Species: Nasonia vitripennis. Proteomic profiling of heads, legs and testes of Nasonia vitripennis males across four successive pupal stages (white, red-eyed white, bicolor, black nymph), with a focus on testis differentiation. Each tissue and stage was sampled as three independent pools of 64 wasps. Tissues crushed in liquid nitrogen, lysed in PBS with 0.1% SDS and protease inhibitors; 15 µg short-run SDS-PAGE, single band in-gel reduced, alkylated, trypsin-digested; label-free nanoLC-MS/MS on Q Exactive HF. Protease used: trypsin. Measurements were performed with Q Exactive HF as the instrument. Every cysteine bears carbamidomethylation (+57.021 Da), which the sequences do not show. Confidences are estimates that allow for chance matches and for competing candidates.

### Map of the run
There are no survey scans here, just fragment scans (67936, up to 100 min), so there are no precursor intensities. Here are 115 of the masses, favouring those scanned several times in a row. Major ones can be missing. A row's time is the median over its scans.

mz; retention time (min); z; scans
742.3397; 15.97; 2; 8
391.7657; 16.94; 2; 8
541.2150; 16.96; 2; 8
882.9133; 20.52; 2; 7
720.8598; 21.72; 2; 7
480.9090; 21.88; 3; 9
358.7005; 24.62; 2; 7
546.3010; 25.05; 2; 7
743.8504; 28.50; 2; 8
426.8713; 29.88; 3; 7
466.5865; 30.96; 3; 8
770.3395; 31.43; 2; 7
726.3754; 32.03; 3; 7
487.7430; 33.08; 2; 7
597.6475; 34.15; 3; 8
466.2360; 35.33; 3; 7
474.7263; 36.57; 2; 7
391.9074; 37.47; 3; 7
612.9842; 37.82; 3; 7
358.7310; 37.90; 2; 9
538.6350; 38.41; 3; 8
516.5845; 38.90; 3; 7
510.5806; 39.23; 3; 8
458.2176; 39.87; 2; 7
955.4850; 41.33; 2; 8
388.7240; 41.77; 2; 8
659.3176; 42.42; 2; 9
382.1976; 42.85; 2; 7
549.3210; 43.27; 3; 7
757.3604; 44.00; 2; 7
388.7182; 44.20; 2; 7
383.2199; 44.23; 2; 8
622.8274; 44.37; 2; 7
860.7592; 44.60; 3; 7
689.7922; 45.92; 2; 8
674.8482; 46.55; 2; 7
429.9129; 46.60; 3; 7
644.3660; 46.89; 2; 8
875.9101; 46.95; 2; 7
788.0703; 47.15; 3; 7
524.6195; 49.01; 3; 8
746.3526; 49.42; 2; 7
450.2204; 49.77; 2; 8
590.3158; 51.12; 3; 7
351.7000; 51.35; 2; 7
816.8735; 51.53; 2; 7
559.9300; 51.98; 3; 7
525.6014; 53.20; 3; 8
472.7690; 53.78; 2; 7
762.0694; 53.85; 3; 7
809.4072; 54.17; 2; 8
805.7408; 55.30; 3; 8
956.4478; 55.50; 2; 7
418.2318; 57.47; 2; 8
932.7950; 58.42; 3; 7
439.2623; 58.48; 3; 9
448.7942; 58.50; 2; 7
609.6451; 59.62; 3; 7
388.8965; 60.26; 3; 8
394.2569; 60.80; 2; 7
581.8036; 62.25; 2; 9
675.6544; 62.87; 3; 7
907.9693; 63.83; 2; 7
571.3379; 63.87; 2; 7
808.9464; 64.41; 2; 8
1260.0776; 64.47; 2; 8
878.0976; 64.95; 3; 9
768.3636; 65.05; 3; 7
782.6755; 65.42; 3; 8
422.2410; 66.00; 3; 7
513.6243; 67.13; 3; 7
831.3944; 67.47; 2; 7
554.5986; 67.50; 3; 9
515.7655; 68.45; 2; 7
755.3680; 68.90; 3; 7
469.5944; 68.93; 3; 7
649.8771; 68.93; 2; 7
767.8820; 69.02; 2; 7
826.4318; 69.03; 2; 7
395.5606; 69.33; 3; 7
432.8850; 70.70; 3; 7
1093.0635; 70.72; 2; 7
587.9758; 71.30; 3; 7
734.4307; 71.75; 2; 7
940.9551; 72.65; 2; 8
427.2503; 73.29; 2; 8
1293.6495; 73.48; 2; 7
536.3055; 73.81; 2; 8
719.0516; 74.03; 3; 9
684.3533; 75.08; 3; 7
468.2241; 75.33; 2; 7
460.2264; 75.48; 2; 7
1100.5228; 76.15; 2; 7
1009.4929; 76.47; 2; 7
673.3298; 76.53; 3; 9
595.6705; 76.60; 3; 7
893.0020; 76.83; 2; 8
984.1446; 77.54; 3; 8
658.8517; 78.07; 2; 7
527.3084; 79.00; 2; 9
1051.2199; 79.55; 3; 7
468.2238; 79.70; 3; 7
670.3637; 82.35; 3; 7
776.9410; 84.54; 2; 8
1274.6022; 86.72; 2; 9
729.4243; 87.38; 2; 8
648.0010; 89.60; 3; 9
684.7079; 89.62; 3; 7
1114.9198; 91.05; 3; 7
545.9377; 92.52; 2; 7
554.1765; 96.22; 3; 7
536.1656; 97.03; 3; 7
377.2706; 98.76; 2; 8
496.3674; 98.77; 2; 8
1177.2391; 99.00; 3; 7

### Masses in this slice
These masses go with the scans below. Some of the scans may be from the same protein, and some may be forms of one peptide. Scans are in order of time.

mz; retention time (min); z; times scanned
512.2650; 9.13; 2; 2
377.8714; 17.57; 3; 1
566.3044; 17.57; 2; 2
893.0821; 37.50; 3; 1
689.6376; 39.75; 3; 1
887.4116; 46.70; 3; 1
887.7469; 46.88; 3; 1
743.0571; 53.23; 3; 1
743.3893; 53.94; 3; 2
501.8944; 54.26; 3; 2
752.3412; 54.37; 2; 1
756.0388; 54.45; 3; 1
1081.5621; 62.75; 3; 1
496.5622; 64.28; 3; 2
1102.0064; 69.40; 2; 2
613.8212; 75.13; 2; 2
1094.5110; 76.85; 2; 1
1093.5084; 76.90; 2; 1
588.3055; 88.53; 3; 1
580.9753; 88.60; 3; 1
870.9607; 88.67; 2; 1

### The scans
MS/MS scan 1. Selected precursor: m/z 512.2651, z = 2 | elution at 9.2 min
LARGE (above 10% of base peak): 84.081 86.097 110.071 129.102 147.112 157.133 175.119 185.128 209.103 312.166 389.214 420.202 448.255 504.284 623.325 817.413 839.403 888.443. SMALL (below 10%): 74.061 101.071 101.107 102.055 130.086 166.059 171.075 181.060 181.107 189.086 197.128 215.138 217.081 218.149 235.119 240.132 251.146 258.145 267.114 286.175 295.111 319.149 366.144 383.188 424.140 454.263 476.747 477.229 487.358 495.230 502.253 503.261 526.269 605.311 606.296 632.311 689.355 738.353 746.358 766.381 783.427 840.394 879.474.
Proposed sequence: ALTDPHNQK, 0.99
Labelled peaks: 74.061 immonium T; 84.081 immonium K-NH3; 86.097 immonium L/I; 101.071 immonium Q; 101.107 immonium K; 110.071 immonium H; 129.102 y1-H2O+; 130.086 y1-NH3+; 147.112 y1+; 157.133 a2+; 185.128 b2+; 189.086 internal TD-CO; 197.128 internal LT-H2O; 215.138 internal LT; 217.081 internal TD; 235.119 internal PH; 258.145 y2-NH3+; 286.175 b3+; 312.166 y5++; 383.188 b4-H2O+; 389.214 y3+; 420.202 y7++; 476.747 y8++; 503.261 parent-H2O++; 526.269 y4+; 606.296 y5-NH3+; 623.325 y5+; 738.353 y6+; 839.403 y7+

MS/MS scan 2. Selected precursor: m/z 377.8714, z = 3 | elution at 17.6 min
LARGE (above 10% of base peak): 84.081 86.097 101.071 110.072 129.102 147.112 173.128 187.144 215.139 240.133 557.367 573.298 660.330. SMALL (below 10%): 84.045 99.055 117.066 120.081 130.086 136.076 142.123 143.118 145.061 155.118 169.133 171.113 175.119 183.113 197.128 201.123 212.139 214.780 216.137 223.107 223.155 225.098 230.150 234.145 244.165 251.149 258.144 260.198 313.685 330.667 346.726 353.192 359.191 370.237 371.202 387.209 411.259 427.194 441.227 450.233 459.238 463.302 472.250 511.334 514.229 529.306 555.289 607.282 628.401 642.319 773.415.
Proposed sequence: TLGSLSTTHSK, 0.99
Labelled peaks: 84.081 immonium K-NH3; 86.097 immonium L/I; 110.072 immonium H; 117.066 internal GS-CO; 129.102 y1-H2O+; 130.086 y1-NH3+; 143.118 internal LG-CO; 145.061 internal GS; 147.112 y1+; 171.113 internal LG; 173.128 internal SL-CO; 183.113 internal SL-H2O; 187.144 a2+; 197.128 b2-H2O+; 201.123 internal SL; 215.139 b2+; 225.098 internal HS; 234.145 y2+; 240.133 internal LGS-H2O; 244.165 a3+; 258.144 internal LGS; 330.667 y6++; 353.192 y3-H2O+; 359.191 b4+; 371.202 y3+; 387.209 y7++; 427.194 internal STTH; 450.233 y9-H2O++; 459.238 y9++; 472.250 y4+; 555.289 y5-H2O+; 573.298 y5+; 642.319 y6-H2O+; 660.330 y6+; 773.415 y7+

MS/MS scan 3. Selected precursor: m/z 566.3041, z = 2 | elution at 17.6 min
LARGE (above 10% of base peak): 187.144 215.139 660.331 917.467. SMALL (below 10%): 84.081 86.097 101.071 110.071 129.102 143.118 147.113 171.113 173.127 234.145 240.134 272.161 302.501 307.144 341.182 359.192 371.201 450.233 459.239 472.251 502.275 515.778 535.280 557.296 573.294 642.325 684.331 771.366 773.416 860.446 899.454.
Same neutral mass as scan 2, at another charge and at about the same time. The peaks in common include scan 2's y1+, y2+, y3+, y4+, y5+, y6+, y7+ and y9++.
Proposed sequence: TLGSLSTTHSK, 0.99
Labelled peaks: 84.081 immonium K-NH3; 86.097 immonium L/I; 110.071 immonium H; 129.102 y1-H2O+; 143.118 internal LG-CO; 147.113 y1+; 171.113 internal LG; 187.144 a2+; 215.139 b2+; 234.145 y2+; 272.161 b3+; 341.182 b4-H2O+; 359.192 b4+; 371.201 y3+; 450.233 y9-H2O++; 459.239 y9++; 472.251 y4+; 515.778 y10++; 557.296 parent-H2O++; 573.294 y5+; 642.325 y6-H2O+; 660.331 y6+; 773.416 y7+; 860.446 y8+; 899.454 y9-H2O+; 917.467 y9+

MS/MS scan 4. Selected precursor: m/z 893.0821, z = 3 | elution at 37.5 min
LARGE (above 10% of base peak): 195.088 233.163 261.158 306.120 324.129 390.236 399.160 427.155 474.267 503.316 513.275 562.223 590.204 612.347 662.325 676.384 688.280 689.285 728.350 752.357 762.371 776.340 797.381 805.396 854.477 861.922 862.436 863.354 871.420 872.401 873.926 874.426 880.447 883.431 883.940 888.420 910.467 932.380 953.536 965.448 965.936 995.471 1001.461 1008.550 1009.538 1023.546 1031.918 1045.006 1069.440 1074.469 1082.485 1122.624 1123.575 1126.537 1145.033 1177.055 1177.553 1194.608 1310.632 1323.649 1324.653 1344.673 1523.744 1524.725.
Proposed sequence: HGEPFTKEEM[Oxidation]ESCMINKVPGSPR via the M+1 peak, 0.45; else HGEPFTKEEMESCM[Oxidation]INKVPGSPR via the M+1 peak, 0.40
Labelled peaks, assuming the first: 195.088 b2+; 306.120 b3-H2O+; 324.129 b3+; 513.275 y5+; 612.347 y6+; 797.381 b7+; 854.477 y8+; 995.471 y17-H2O++; 1082.485 b18++; 1177.055 y20++; 1177.553 y20++ 13C

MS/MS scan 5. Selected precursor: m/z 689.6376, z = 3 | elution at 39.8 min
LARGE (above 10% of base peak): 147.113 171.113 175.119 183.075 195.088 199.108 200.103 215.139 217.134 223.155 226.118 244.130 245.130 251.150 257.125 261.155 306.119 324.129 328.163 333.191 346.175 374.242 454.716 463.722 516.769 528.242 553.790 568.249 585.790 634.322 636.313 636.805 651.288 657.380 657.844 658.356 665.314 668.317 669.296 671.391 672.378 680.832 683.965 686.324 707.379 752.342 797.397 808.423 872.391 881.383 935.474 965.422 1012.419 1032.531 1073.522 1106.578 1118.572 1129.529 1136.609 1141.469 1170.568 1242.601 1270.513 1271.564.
Proposed sequence: HGEPFTKEEMESCMINK, 0.99
Labelled peaks: 147.113 y1+; 195.088 b2+; 217.134 internal PF-CO; 244.130 y2-NH3+; 245.130 internal PF; 261.155 y2+; 306.119 b3-H2O+; 324.129 b3+; 328.163 internal PFT-H2O; 346.175 internal PFT; 374.242 y3+; 454.716 b8-H2O++; 463.722 b8++; 528.242 b9++; 568.249 b5+; 651.288 b6-H2O+; 665.314 y5+; 669.296 b6+; 683.965 parent-NH3+++; 752.342 y6+; 797.397 b7+; 872.391 y14++; 881.383 y7+; 965.422 y16++; 1012.419 y8+; 1141.469 y9+; 1270.513 y10+

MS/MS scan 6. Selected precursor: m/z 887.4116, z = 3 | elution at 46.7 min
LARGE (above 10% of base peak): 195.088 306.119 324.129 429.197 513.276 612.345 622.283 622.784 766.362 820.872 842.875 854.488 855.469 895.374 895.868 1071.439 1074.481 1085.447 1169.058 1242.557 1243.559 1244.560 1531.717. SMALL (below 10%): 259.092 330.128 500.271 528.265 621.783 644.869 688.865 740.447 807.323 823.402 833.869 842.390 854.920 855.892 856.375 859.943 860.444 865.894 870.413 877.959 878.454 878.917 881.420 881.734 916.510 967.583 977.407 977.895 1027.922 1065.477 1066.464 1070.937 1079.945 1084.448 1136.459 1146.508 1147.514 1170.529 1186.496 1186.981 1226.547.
Against scan 5, this peptide measures about 593.32 Da heavier. Shared peaks include scan 5's b2+ and b3+. Moved by the same mass, divided by the ion's charge: that scan's y1+ to 740.447 (y7+ here), y2+ to 854.488 (y8+ here), y3+ to 967.583 (y9+ here), y14++ to 1169.058 (y20++ here).
Proposed sequence: HGEPFTKEEMESCMINKVPGSPR, 0.90
Labelled peaks: 195.088 b2+; 306.119 b3-H2O+; 324.129 b3+; 513.276 y5+; 612.345 y6+; 740.447 y7+; 854.488 y8+; 881.420 parent-H2O+++; 881.734 parent-NH3+++; 895.374 b15-NH3++; 895.868 b15-NH3++ 13C; 967.583 y9+; 1065.477 b18-H2O++; 1074.481 b18++; 1169.058 y20++; 1243.559 b22++

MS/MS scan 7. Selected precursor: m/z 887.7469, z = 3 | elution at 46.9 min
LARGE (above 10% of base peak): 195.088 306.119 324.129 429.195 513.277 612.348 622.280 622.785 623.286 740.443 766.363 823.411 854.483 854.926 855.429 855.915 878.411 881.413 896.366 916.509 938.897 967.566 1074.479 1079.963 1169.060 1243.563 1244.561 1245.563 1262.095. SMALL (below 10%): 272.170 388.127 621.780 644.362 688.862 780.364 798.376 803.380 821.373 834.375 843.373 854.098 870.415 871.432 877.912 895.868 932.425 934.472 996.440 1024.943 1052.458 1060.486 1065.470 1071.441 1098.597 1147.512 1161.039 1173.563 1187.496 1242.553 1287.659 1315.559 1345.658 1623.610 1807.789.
Proposed sequence: HGEPFTKEEMESCMINKVPGSPR via the M+1 peak, 0.99
Labelled peaks: 195.088 b2+; 272.170 y2+; 306.119 b3-H2O+; 324.129 b3+; 513.277 y5+; 612.348 y6+; 740.443 y7+; 780.364 b7-NH3+; 803.380 y14++; 854.483 y8+; 881.413 parent-H2O+++; 932.425 y16++; 967.566 y9+; 1024.943 b17++; 1065.470 b18-H2O++; 1074.479 b18++; 1098.597 y10+; 1169.060 y20++; 1243.563 b22++; 1262.095 y22++; 1315.559 b11+; 1345.658 y12+

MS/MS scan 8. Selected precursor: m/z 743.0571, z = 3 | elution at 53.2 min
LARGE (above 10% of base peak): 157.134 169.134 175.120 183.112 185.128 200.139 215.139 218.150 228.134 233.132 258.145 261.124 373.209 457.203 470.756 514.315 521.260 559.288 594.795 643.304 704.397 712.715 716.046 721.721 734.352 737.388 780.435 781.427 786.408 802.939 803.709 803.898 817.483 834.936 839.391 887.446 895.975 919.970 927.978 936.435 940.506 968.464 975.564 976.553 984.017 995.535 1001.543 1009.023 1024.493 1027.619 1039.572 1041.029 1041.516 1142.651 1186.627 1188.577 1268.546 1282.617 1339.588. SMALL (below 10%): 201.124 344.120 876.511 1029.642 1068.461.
Proposed sequence: M[Oxidation]IANRPALGVFPNRDWPEK, 0.90
Labelled peaks: 157.134 internal IA-CO; 185.128 internal IA; 233.132 a2+; 258.145 y2-H2O+; 261.124 b2+; 373.209 y3+; 470.756 b9++; 521.260 y8++; 559.288 y4+; 594.795 y9++; 721.721 parent-CH4SO+++; 834.936 b15++; 876.511 b9-CH4SO+; 927.978 b16++; 940.506 b9+; 984.017 y17++; 1024.493 y8-NH3+; 1039.572 b10+; 1041.029 b18++; 1041.516 y8+; 1188.577 y9+

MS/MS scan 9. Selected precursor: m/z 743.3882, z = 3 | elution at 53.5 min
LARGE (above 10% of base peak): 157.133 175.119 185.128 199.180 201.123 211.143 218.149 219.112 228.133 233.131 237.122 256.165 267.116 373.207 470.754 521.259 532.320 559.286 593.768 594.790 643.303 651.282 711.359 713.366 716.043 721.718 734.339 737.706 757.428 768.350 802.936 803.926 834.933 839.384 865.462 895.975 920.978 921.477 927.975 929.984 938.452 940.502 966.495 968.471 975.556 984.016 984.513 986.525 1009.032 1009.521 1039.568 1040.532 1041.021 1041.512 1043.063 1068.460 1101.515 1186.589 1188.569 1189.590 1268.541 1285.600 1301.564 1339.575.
Proposed sequence: M[Oxidation]IANRPALGVFPNRDWPEK via the M+1 peak, 0.90
Labelled peaks: 233.131 a2+; 373.207 y3+; 470.754 b9++; 521.259 y8++; 559.286 y4+; 594.790 y9++; 721.718 parent-CH4SO+++; 834.933 b15++; 865.462 b8-H2O+; 927.975 b16++; 940.502 b9+; 984.016 y17++; 984.513 y17++ 13C; 1039.568 b10+; 1041.021 b18++; 1041.512 y8+; 1188.569 y9+

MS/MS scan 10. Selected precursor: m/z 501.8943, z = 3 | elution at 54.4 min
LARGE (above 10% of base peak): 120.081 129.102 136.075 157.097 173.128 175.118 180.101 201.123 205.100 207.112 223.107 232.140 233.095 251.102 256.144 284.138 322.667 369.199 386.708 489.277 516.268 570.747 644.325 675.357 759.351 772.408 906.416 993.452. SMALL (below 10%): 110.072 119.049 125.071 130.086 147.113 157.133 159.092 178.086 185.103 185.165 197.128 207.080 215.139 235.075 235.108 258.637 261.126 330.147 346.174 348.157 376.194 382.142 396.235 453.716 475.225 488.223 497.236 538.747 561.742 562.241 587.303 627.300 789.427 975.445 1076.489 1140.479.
Proposed sequence: YSIM[Oxidation]SFDGAFHGR, 0.99
Labelled peaks: 110.072 immonium H; 120.081 immonium F; 136.075 immonium Y; 173.128 internal SI-CO; 175.118 y1+; 185.103 y3++; 201.123 internal SI; 207.080 internal M[Oxidation]S-CO; 207.112 internal SF-CO; 223.107 a2+; 232.140 y2+; 235.075 internal M[Oxidation]S; 235.108 internal SF; 251.102 b2+; 258.637 y4++; 261.126 internal IM[Oxidation]; 322.667 y6++; 346.174 b3-H2O+; 348.157 internal SIM[Oxidation]; 369.199 y3+; 382.142 internal M[Oxidation]SF; 453.716 y8++; 488.223 y9-H2O++; 516.268 y4+; 538.747 y10-CH4SO++; 561.742 y10-H2O++; 570.747 y10++; 587.303 y5+; 644.325 y6+; 759.351 y7+; 906.416 y8+; 975.445 y9-H2O+; 993.452 y9+; 1076.489 y10-CH4SO+; 1140.479 y10+
Probably mixed in: TMPWLNSR [z=2] - 233.095 b2+; 330.147 b3+; 376.194 y3+; 489.277 y4+; 675.357 y5+; 772.408 y6+

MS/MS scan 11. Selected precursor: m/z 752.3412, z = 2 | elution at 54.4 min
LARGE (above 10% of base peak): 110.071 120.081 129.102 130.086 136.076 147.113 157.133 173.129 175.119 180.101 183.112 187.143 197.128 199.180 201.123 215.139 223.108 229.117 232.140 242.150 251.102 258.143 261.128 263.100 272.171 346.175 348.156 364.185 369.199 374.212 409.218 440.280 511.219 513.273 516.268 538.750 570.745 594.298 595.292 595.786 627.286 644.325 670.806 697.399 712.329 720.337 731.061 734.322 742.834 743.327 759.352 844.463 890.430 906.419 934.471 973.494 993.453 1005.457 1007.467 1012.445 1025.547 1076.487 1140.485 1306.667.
The same neutral mass as scan 10, in a different charge state and at about the same time. Recurring here: scan 10's y3+, y4+, y6+, y7+, y8+, y9+, y10+ and y10++.
Proposed sequence: YSIM[Oxidation]SFDGAFHGR, 0.99
Labelled peaks: 110.071 immonium H; 120.081 immonium F; 136.076 immonium Y; 173.129 internal SI-CO; 175.119 y1+; 183.112 internal SI-H2O; 201.123 internal SI; 223.108 a2+; 232.140 y2+; 251.102 b2+; 261.128 internal IM[Oxidation]; 263.100 internal FD; 346.175 b3-H2O+; 348.156 internal SIM[Oxidation]; 364.185 b3+; 369.199 y3+; 511.219 b4+; 516.268 y4+; 538.750 y10-CH4SO++; 570.745 y10++; 595.292 y11-CH4SO++; 627.286 y11++; 644.325 y6+; 670.806 y12++; 720.337 parent-CH4SO++; 743.327 parent-H2O++; 759.352 y7+; 906.419 y8+; 993.453 y9+; 1076.487 y10-CH4SO+; 1140.485 y10+

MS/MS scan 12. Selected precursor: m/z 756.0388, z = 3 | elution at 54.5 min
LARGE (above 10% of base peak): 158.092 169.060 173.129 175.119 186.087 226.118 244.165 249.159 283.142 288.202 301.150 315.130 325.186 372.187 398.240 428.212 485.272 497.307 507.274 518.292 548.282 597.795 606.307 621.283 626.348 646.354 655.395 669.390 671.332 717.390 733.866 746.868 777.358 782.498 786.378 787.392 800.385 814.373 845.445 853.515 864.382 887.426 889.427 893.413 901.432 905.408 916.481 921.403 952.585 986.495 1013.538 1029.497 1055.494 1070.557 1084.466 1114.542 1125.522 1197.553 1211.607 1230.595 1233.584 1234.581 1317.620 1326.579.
Proposed sequence: ATQALADEPSAPQVTCEVPGPK, 0.99
Labelled peaks: 244.165 y2+; 249.159 y5++; 283.142 b3-H2O+; 301.150 b3+; 325.186 internal PQV; 372.187 b4+; 398.240 y4+; 485.272 b5+; 497.307 y5+; 597.795 y11-NH3++; 606.307 y11++; 626.348 y6+; 671.332 b7+; 733.866 y14++; 786.378 y7+; 800.385 b8+; 887.426 y8+; 986.495 y9+; 1055.494 b11+; 1114.542 y10+; 1211.607 y11+

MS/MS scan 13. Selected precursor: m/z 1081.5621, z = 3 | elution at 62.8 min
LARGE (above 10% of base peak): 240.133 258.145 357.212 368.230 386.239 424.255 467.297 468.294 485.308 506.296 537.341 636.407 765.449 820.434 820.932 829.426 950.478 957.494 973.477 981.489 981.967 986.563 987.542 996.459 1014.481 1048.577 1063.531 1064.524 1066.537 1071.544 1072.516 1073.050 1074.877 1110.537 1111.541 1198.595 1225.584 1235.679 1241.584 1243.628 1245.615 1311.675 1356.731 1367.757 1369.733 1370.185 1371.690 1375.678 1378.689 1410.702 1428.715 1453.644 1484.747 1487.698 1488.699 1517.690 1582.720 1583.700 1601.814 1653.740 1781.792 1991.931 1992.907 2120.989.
Proposed sequence: EKKVPVAGVIVEPIQAEGGDNHGSPYFFQK via the M+2 peak, 0.90
Labelled peaks: 240.133 b2-H2O+; 258.145 b2+; 368.230 b3-H2O+; 386.239 b3+; 424.255 internal PVAGV; 467.297 b4-H2O+; 485.308 b4+; 537.341 internal PVAGVI; 829.426 y6+; 973.477 y8+; 996.459 y18++; 1074.877 parent-H2O+++; 1110.537 y9+; 1111.541 y9+ 13C; 1370.185 y26-NH3++; 1378.689 y26++; 1453.644 y13+; 1653.740 y15+; 1781.792 y16+; 1991.931 y18+; 2120.989 y19+

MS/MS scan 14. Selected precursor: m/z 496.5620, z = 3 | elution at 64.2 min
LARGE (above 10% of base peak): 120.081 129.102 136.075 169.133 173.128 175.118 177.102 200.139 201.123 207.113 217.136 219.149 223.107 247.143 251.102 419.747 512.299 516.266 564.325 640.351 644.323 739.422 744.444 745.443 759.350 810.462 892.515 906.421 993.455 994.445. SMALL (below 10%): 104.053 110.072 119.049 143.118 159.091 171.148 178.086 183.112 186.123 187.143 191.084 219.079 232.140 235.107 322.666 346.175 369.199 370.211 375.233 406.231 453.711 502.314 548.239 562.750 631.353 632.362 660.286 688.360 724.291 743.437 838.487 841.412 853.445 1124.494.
Against scan 10, this peptide measures about 16.00 Da lighter. Shared peaks include that scan's y3+, y4+, y6+, y6++, y7+, y8+, y8++ and y9+. Shifted by that mass, divided by the ion's charge: that scan's y10+ to 1124.494, y10++ to 562.750.
Proposed sequence: YSIMSFDGAFHGR, 0.99
Labelled peaks: 104.053 immonium M; 110.072 immonium H; 120.081 immonium F; 136.075 immonium Y; 173.128 internal SI-CO; 175.118 y1+; 183.112 internal SI-H2O; 191.084 internal MS-CO; 201.123 internal SI; 207.113 internal SF-CO; 219.079 internal MS; 223.107 a2+; 232.140 y2+; 235.107 internal SF; 251.102 b2+; 322.666 y6++; 346.175 b3-H2O+; 369.199 y3+; 453.711 y8++; 516.266 y4+; 562.750 y10++; 644.323 y6+; 759.350 y7+; 906.421 y8+; 993.455 y9+; 1124.494 y10+

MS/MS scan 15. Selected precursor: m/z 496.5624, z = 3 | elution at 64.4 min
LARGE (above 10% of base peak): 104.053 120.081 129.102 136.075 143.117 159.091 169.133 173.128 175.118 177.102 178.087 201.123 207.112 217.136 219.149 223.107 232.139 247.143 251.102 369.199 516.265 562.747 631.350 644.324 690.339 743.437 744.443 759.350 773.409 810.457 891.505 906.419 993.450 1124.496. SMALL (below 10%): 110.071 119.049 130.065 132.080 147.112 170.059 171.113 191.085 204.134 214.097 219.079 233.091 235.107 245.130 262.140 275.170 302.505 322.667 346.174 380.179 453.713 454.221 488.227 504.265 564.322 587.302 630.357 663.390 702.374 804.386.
The same precursor as scan 14 and at about the same time. Recurring here: that scan's y6+, y6++, y7+, y8+, y8++, y9+, y10+ and y10++.
Proposed sequence: YSIMSFDGAFHGR, 0.99
Labelled peaks: 104.053 immonium M; 110.071 immonium H; 120.081 immonium F; 136.075 immonium Y; 173.128 internal SI-CO; 175.118 y1+; 191.085 internal MS-CO; 201.123 internal SI; 207.112 internal SF-CO; 217.136 internal IM-CO; 219.079 internal MS; 223.107 a2+; 232.139 y2+; 233.091 b2-H2O+; 235.107 internal SF; 245.130 internal IM; 251.102 b2+; 322.667 y6++; 346.174 b3-H2O+; 369.199 y3+; 380.179 y7++; 453.713 y8++; 488.227 y9-H2O++; 516.265 y4+; 562.747 y10++; 587.302 y5+; 644.324 y6+; 759.350 y7+; 906.419 y8+; 993.450 y9+; 1124.496 y10+

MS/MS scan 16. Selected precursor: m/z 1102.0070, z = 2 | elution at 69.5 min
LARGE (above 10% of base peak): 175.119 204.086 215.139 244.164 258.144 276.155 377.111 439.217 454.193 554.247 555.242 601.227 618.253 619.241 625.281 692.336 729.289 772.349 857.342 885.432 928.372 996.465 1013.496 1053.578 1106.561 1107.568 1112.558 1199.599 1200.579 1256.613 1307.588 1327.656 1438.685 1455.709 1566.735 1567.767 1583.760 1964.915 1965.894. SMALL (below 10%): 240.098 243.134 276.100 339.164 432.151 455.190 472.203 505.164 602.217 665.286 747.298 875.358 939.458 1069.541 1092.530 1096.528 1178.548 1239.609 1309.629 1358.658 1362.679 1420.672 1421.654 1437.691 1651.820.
Proposed sequence: ELNDM[Oxidation]QQAGSVQLFADYEK via the M+1 peak, 0.99
Labelled peaks: 215.139 a2+; 243.134 b2+; 258.144 y2-H2O+; 276.100 internal M[Oxidation]Q; 276.155 y2+; 339.164 b3-H2O+; 377.111 internal NDM[Oxidation]; 439.217 y3+; 454.193 b4-H2O+; 472.203 b4+; 554.247 y4+; 555.242 b5-CH4SO+; 601.227 b5-H2O+; 602.217 b5-NH3+; 619.241 b5+; 625.281 y5+; 729.289 b6-H2O+; 747.298 b6+; 772.349 y6+; 857.342 b7-H2O+; 875.358 b7+; 885.432 y7+; 928.372 b8-H2O+; 996.465 y8-NH3+; 1013.496 y8+; 1112.558 y9+; 1199.599 y10+; 1256.613 y11+; 1309.629 y12-H2O+; 1327.656 y12+; 1437.691 y13-H2O+; 1438.685 y13-NH3+; 1455.709 y13+; 1566.735 y14-NH3+; 1583.760 y14+

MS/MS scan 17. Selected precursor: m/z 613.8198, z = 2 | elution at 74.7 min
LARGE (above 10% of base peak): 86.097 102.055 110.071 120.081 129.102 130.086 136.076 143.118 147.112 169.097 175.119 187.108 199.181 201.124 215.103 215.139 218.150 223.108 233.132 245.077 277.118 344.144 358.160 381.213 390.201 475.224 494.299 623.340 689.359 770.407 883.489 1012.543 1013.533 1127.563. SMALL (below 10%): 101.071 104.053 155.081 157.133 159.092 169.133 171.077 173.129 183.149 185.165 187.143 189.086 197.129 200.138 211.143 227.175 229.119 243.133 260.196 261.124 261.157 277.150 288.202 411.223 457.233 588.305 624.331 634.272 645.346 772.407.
Proposed sequence: VDELFEIYAK, 0.99
Labelled peaks: 86.097 immonium L/I; 102.055 immonium E; 120.081 immonium F; 129.102 y1-H2O+; 130.086 y1-NH3+; 136.076 immonium Y; 147.112 y1+; 187.108 a2+; 200.138 y2-H2O+; 201.124 y2-NH3+; 215.103 b2+; 215.139 internal EL-CO; 218.150 y2+; 243.133 internal EL; 245.077 internal DE; 261.157 internal LF; 277.118 internal FE; 344.144 b3+; 358.160 internal DEL; 381.213 y3+; 390.201 internal ELF; 457.233 b4+; 494.299 y4+; 623.340 y5+; 770.407 y6+; 883.489 y7+; 1012.543 y8+; 1127.563 y9+

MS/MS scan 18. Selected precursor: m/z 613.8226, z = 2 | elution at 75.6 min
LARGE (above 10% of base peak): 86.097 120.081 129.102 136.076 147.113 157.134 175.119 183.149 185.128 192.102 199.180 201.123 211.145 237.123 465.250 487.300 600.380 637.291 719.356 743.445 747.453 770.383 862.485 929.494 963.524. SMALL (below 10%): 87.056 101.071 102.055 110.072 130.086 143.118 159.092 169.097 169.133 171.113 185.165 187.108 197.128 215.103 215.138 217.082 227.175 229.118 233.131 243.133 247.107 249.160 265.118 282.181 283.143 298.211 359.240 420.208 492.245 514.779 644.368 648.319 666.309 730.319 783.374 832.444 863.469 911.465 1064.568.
Proposed sequence: VDELFEIYAK, 0.60
Labelled peaks: 86.097 immonium L/I; 102.055 immonium E; 120.081 immonium F; 129.102 y1-H2O+; 130.086 y1-NH3+; 136.076 immonium Y; 147.113 y1+; 187.108 a2+; 201.123 y2-NH3+; 215.103 b2+
Probably mixed in: ALLPLALDGTDK [z=2] - 185.128 b2+; 298.211 b3+; 420.208 y4+; 648.319 y6+; 719.356 y7+; 832.444 y8+; 929.494 y9+

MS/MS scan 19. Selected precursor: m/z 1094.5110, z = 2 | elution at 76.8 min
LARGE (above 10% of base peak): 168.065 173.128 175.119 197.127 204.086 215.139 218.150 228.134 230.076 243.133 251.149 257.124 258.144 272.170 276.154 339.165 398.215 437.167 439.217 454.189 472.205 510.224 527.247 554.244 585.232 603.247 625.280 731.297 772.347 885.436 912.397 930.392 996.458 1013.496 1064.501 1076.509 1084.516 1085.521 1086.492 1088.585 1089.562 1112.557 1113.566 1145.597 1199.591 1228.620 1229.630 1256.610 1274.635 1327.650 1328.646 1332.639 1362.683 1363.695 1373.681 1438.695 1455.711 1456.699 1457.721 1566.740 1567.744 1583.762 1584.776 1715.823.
Proposed sequence: ELNDMQQAGSVQLFADYEK via the M+2 peak, 0.99
Labelled peaks: 215.139 a2+; 228.134 internal LN; 230.076 internal ND; 243.133 b2+; 257.124 internal QQ; 258.144 y2-H2O+; 276.154 y2+; 339.165 b3-H2O+; 439.217 y3+; 454.189 b4-H2O+; 472.205 b4+; 554.244 y4+; 585.232 b5-H2O+; 603.247 b5+; 625.280 y5+; 731.297 b6+; 772.347 y6+; 885.436 y7+; 930.392 b8+; 996.458 y8-NH3+; 1013.496 y8+; 1112.557 y9+; 1113.566 y9+ 13C; 1199.591 y10+; 1256.610 y11+; 1327.650 y12+; 1328.646 y12+ 13C; 1438.695 y13-NH3+; 1455.711 y13+; 1566.740 y14-NH3+; 1567.744 y14-NH3+ 13C; 1583.762 y14+; 1584.776 y14+ 13C

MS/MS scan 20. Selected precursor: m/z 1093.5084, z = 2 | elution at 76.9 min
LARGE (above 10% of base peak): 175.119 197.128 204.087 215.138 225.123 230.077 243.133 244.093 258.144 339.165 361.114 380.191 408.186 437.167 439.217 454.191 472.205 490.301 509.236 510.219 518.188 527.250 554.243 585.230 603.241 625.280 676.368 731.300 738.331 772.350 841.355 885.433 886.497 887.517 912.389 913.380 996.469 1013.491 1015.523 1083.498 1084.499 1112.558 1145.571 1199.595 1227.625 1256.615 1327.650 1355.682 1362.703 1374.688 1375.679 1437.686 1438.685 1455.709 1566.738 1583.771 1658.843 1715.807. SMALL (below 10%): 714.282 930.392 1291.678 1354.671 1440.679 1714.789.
Proposed sequence: ELNDMQQAGSVQLFADYEK, 0.99
Labelled peaks: 215.138 a2+; 225.123 b2-H2O+; 230.077 internal ND; 243.133 b2+; 258.144 y2-H2O+; 339.165 b3-H2O+; 361.114 internal NDM; 439.217 y3+; 454.191 b4-H2O+; 472.205 b4+; 554.243 y4+; 585.230 b5-H2O+; 603.241 b5+; 625.280 y5+; 714.282 b6-NH3+; 731.300 b6+; 772.350 y6+; 841.355 b7-H2O+; 885.433 y7+; 912.389 b8-H2O+; 913.380 b8-NH3+; 930.392 b8+; 996.469 y8-NH3+; 1013.491 y8+; 1084.499 parent-H2O++; 1112.558 y9+; 1199.595 y10+; 1256.615 y11+; 1327.650 y12+; 1437.686 y13-H2O+; 1438.685 y13-NH3+; 1455.709 y13+; 1566.738 y14-NH3+; 1583.771 y14+; 1714.789 y15+; 1715.807 y15+ 13C

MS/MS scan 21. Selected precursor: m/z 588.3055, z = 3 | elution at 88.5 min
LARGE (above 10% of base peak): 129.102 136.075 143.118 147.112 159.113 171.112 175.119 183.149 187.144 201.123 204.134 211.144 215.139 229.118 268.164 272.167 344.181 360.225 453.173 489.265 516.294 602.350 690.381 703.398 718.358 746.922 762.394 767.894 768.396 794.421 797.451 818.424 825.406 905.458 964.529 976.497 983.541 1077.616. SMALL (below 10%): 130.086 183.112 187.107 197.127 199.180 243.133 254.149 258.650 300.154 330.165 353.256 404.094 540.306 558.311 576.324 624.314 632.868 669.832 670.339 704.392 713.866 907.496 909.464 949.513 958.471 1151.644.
Proposed sequence: IDVPAFDWPIAPFPR plus a sodium ion in place of a proton (+21.982 Da), site not determined, 0.90
Labelled peaks: 175.119 y1+; 201.123 a2+; 229.118 b2+; 258.650 y4++; 268.164 internal VPA; 453.173 internal PAFD[Cation:Na]; 516.294 y4+; 669.832 y11++; 670.339 y11++ 13C; 718.358 y12++; 767.894 y13++; 768.396 y13++ 13C; 825.406 y14++; 983.541 y8+

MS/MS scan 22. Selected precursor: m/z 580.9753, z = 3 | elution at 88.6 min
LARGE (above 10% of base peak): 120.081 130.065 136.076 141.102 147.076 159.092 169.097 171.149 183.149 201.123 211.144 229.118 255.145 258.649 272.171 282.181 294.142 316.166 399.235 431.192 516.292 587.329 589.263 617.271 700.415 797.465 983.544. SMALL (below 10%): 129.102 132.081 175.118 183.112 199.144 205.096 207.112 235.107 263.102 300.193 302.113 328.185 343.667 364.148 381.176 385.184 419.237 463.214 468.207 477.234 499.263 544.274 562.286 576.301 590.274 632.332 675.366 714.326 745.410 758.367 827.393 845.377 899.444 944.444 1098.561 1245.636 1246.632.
Against scan 21, the neutral mass is about 21.99 Da lighter. The peaks in common include that scan's b2+, y1+, y4+, y4++ and y8+.
Proposed sequence: IDVPAFDWPIAPFPR, 0.99
Labelled peaks: 120.081 immonium F; 141.102 internal PA-CO; 159.092 immonium W; 169.097 internal PA; 175.118 y1+; 183.149 internal PI-CO; 201.123 a2+; 211.144 internal PI; 229.118 b2+; 235.107 internal FD-CO; 255.145 y2-NH3+; 258.649 y4++; 263.102 internal FD; 272.171 y2+; 282.181 internal PIA; 300.193 a3+; 302.113 internal DW; 316.166 internal PAF; 328.185 b3+; 399.235 y7++; 419.237 y3+; 431.192 internal PAFD; 499.263 y4-NH3+; 516.292 y4+; 587.329 y5+; 617.271 internal PAFDW; 700.415 y6+; 714.326 internal PAFDWP; 758.367 b7+; 797.465 y7+; 944.444 b8+; 983.544 y8+; 1098.561 y9+; 1245.636 y10+; 1246.632 y10+ 13C

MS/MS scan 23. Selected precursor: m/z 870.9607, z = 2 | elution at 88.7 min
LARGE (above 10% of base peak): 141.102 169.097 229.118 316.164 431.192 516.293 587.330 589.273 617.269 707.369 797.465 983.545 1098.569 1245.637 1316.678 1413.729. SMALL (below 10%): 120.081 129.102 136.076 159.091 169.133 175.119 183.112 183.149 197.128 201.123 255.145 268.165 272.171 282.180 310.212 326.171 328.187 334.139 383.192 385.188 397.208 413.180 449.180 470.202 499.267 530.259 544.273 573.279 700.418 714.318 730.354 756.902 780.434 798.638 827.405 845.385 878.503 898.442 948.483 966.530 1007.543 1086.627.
Same neutral mass as scan 22, in a different charge state and at about the same time. Recurring here: that scan's y2+, y4+, y5+, y6+, y7+, y8+, y9+ and y10+.
Proposed sequence: IDVPAFDWPIAPFPR, 0.99
Labelled peaks: 120.081 immonium F; 141.102 internal PA-CO; 159.091 immonium W; 169.097 internal PA; 169.133 internal VP-CO; 175.119 y1+; 197.128 internal VP; 201.123 a2+; 229.118 b2+; 255.145 y2-NH3+; 268.165 internal VPA; 272.171 y2+; 282.180 internal PIA; 316.164 internal PAF; 328.187 b3+; 334.139 internal AFD; 383.192 internal DVPA; 431.192 internal PAFD; 449.180 internal FDW; 499.267 y4-NH3+; 516.293 y4+; 587.330 y5+; 617.269 internal PAFDW; 700.418 y6+; 707.369 y12++; 756.902 y13++; 780.434 y7-NH3+; 797.465 y7+; 983.545 y8+; 1098.569 y9+; 1245.637 y10+; 1316.678 y11+; 1413.729 y12+

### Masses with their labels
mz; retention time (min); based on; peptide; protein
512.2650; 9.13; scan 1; ALTDPHNQK; (S)-3-amino-2-methylpropionate transaminase (A0A7M7LMN5)
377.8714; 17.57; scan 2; TLGSLSTTHSK; (S)-3-amino-2-methylpropionate transaminase (A0A7M7LMN5)
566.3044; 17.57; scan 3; TLGSLSTTHSK; (S)-3-amino-2-methylpropionate transaminase (A0A7M7LMN5)
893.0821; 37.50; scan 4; HGEPFTKEEM[Oxidation]ESCMINKVPGSPR via the M+1 peak (site uncertain); (S)-3-amino-2-methylpropionate transaminase (A0A7M7LMN5)
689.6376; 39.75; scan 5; HGEPFTKEEMESCMINK; (S)-3-amino-2-methylpropionate transaminase (A0A7M7LMN5)
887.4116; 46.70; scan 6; HGEPFTKEEMESCMINKVPGSPR; (S)-3-amino-2-methylpropionate transaminase (A0A7M7LMN5)
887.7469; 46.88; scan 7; HGEPFTKEEMESCMINKVPGSPR via the M+1 peak; (S)-3-amino-2-methylpropionate transaminase (A0A7M7LMN5)
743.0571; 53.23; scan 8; M[Oxidation]IANRPALGVFPNRDWPEK; (S)-3-amino-2-methylpropionate transaminase (A0A7M7LMN5)
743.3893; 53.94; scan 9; M[Oxidation]IANRPALGVFPNRDWPEK via the M+1 peak; (S)-3-amino-2-methylpropionate transaminase (A0A7M7LMN5)
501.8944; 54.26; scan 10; YSIM[Oxidation]SFDGAFHGR; (S)-3-amino-2-methylpropionate transaminase (A0A7M7LMN5)
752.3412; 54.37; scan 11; YSIM[Oxidation]SFDGAFHGR; (S)-3-amino-2-methylpropionate transaminase (A0A7M7LMN5)
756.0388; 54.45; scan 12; ATQALADEPSAPQVTCEVPGPK; (S)-3-amino-2-methylpropionate transaminase (A0A7M7LMN5)
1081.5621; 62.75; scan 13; EKKVPVAGVIVEPIQAEGGDNHGSPYFFQK via the M+2 peak; (S)-3-amino-2-methylpropionate transaminase (A0A7M7LMN5)
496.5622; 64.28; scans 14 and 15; YSIMSFDGAFHGR; (S)-3-amino-2-methylpropionate transaminase (A0A7M7LMN5)
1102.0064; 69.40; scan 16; ELNDM[Oxidation]QQAGSVQLFADYEK via the M+1 peak; (S)-3-amino-2-methylpropionate transaminase (A0A7M7LMN5)
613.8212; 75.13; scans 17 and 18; VDELFEIYAK; (S)-3-amino-2-methylpropionate transaminase (A0A7M7LMN5)
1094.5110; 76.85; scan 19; ELNDMQQAGSVQLFADYEK via the M+2 peak; (S)-3-amino-2-methylpropionate transaminase (A0A7M7LMN5)
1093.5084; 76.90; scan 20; ELNDMQQAGSVQLFADYEK; (S)-3-amino-2-methylpropionate transaminase (A0A7M7LMN5)
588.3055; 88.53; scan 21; IDVPAFDWPIAPFPR plus a sodium ion in place of a proton (+21.982 Da), site not determined; (S)-3-amino-2-methylpropionate transaminase (A0A7M7LMN5)
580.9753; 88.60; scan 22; IDVPAFDWPIAPFPR; (S)-3-amino-2-methylpropionate transaminase (A0A7M7LMN5)
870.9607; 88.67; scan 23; IDVPAFDWPIAPFPR; (S)-3-amino-2-methylpropionate transaminase (A0A7M7LMN5)

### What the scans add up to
- Scans 1, 2, 3, 4, 5, 6, 7, 8, 9, 10, 11, 12, 13, 14, 15, 16, 17, 19, 20, 21, 22 and 23: 11 peptides of (S)-3-amino-2-methylpropionate transaminase (A0A7M7LMN5). These scans cover residues 22-43, 50-68, 104-131, 176-222, 227-241 and 264-303 of its 490 residues. Scan 18 may belong here too.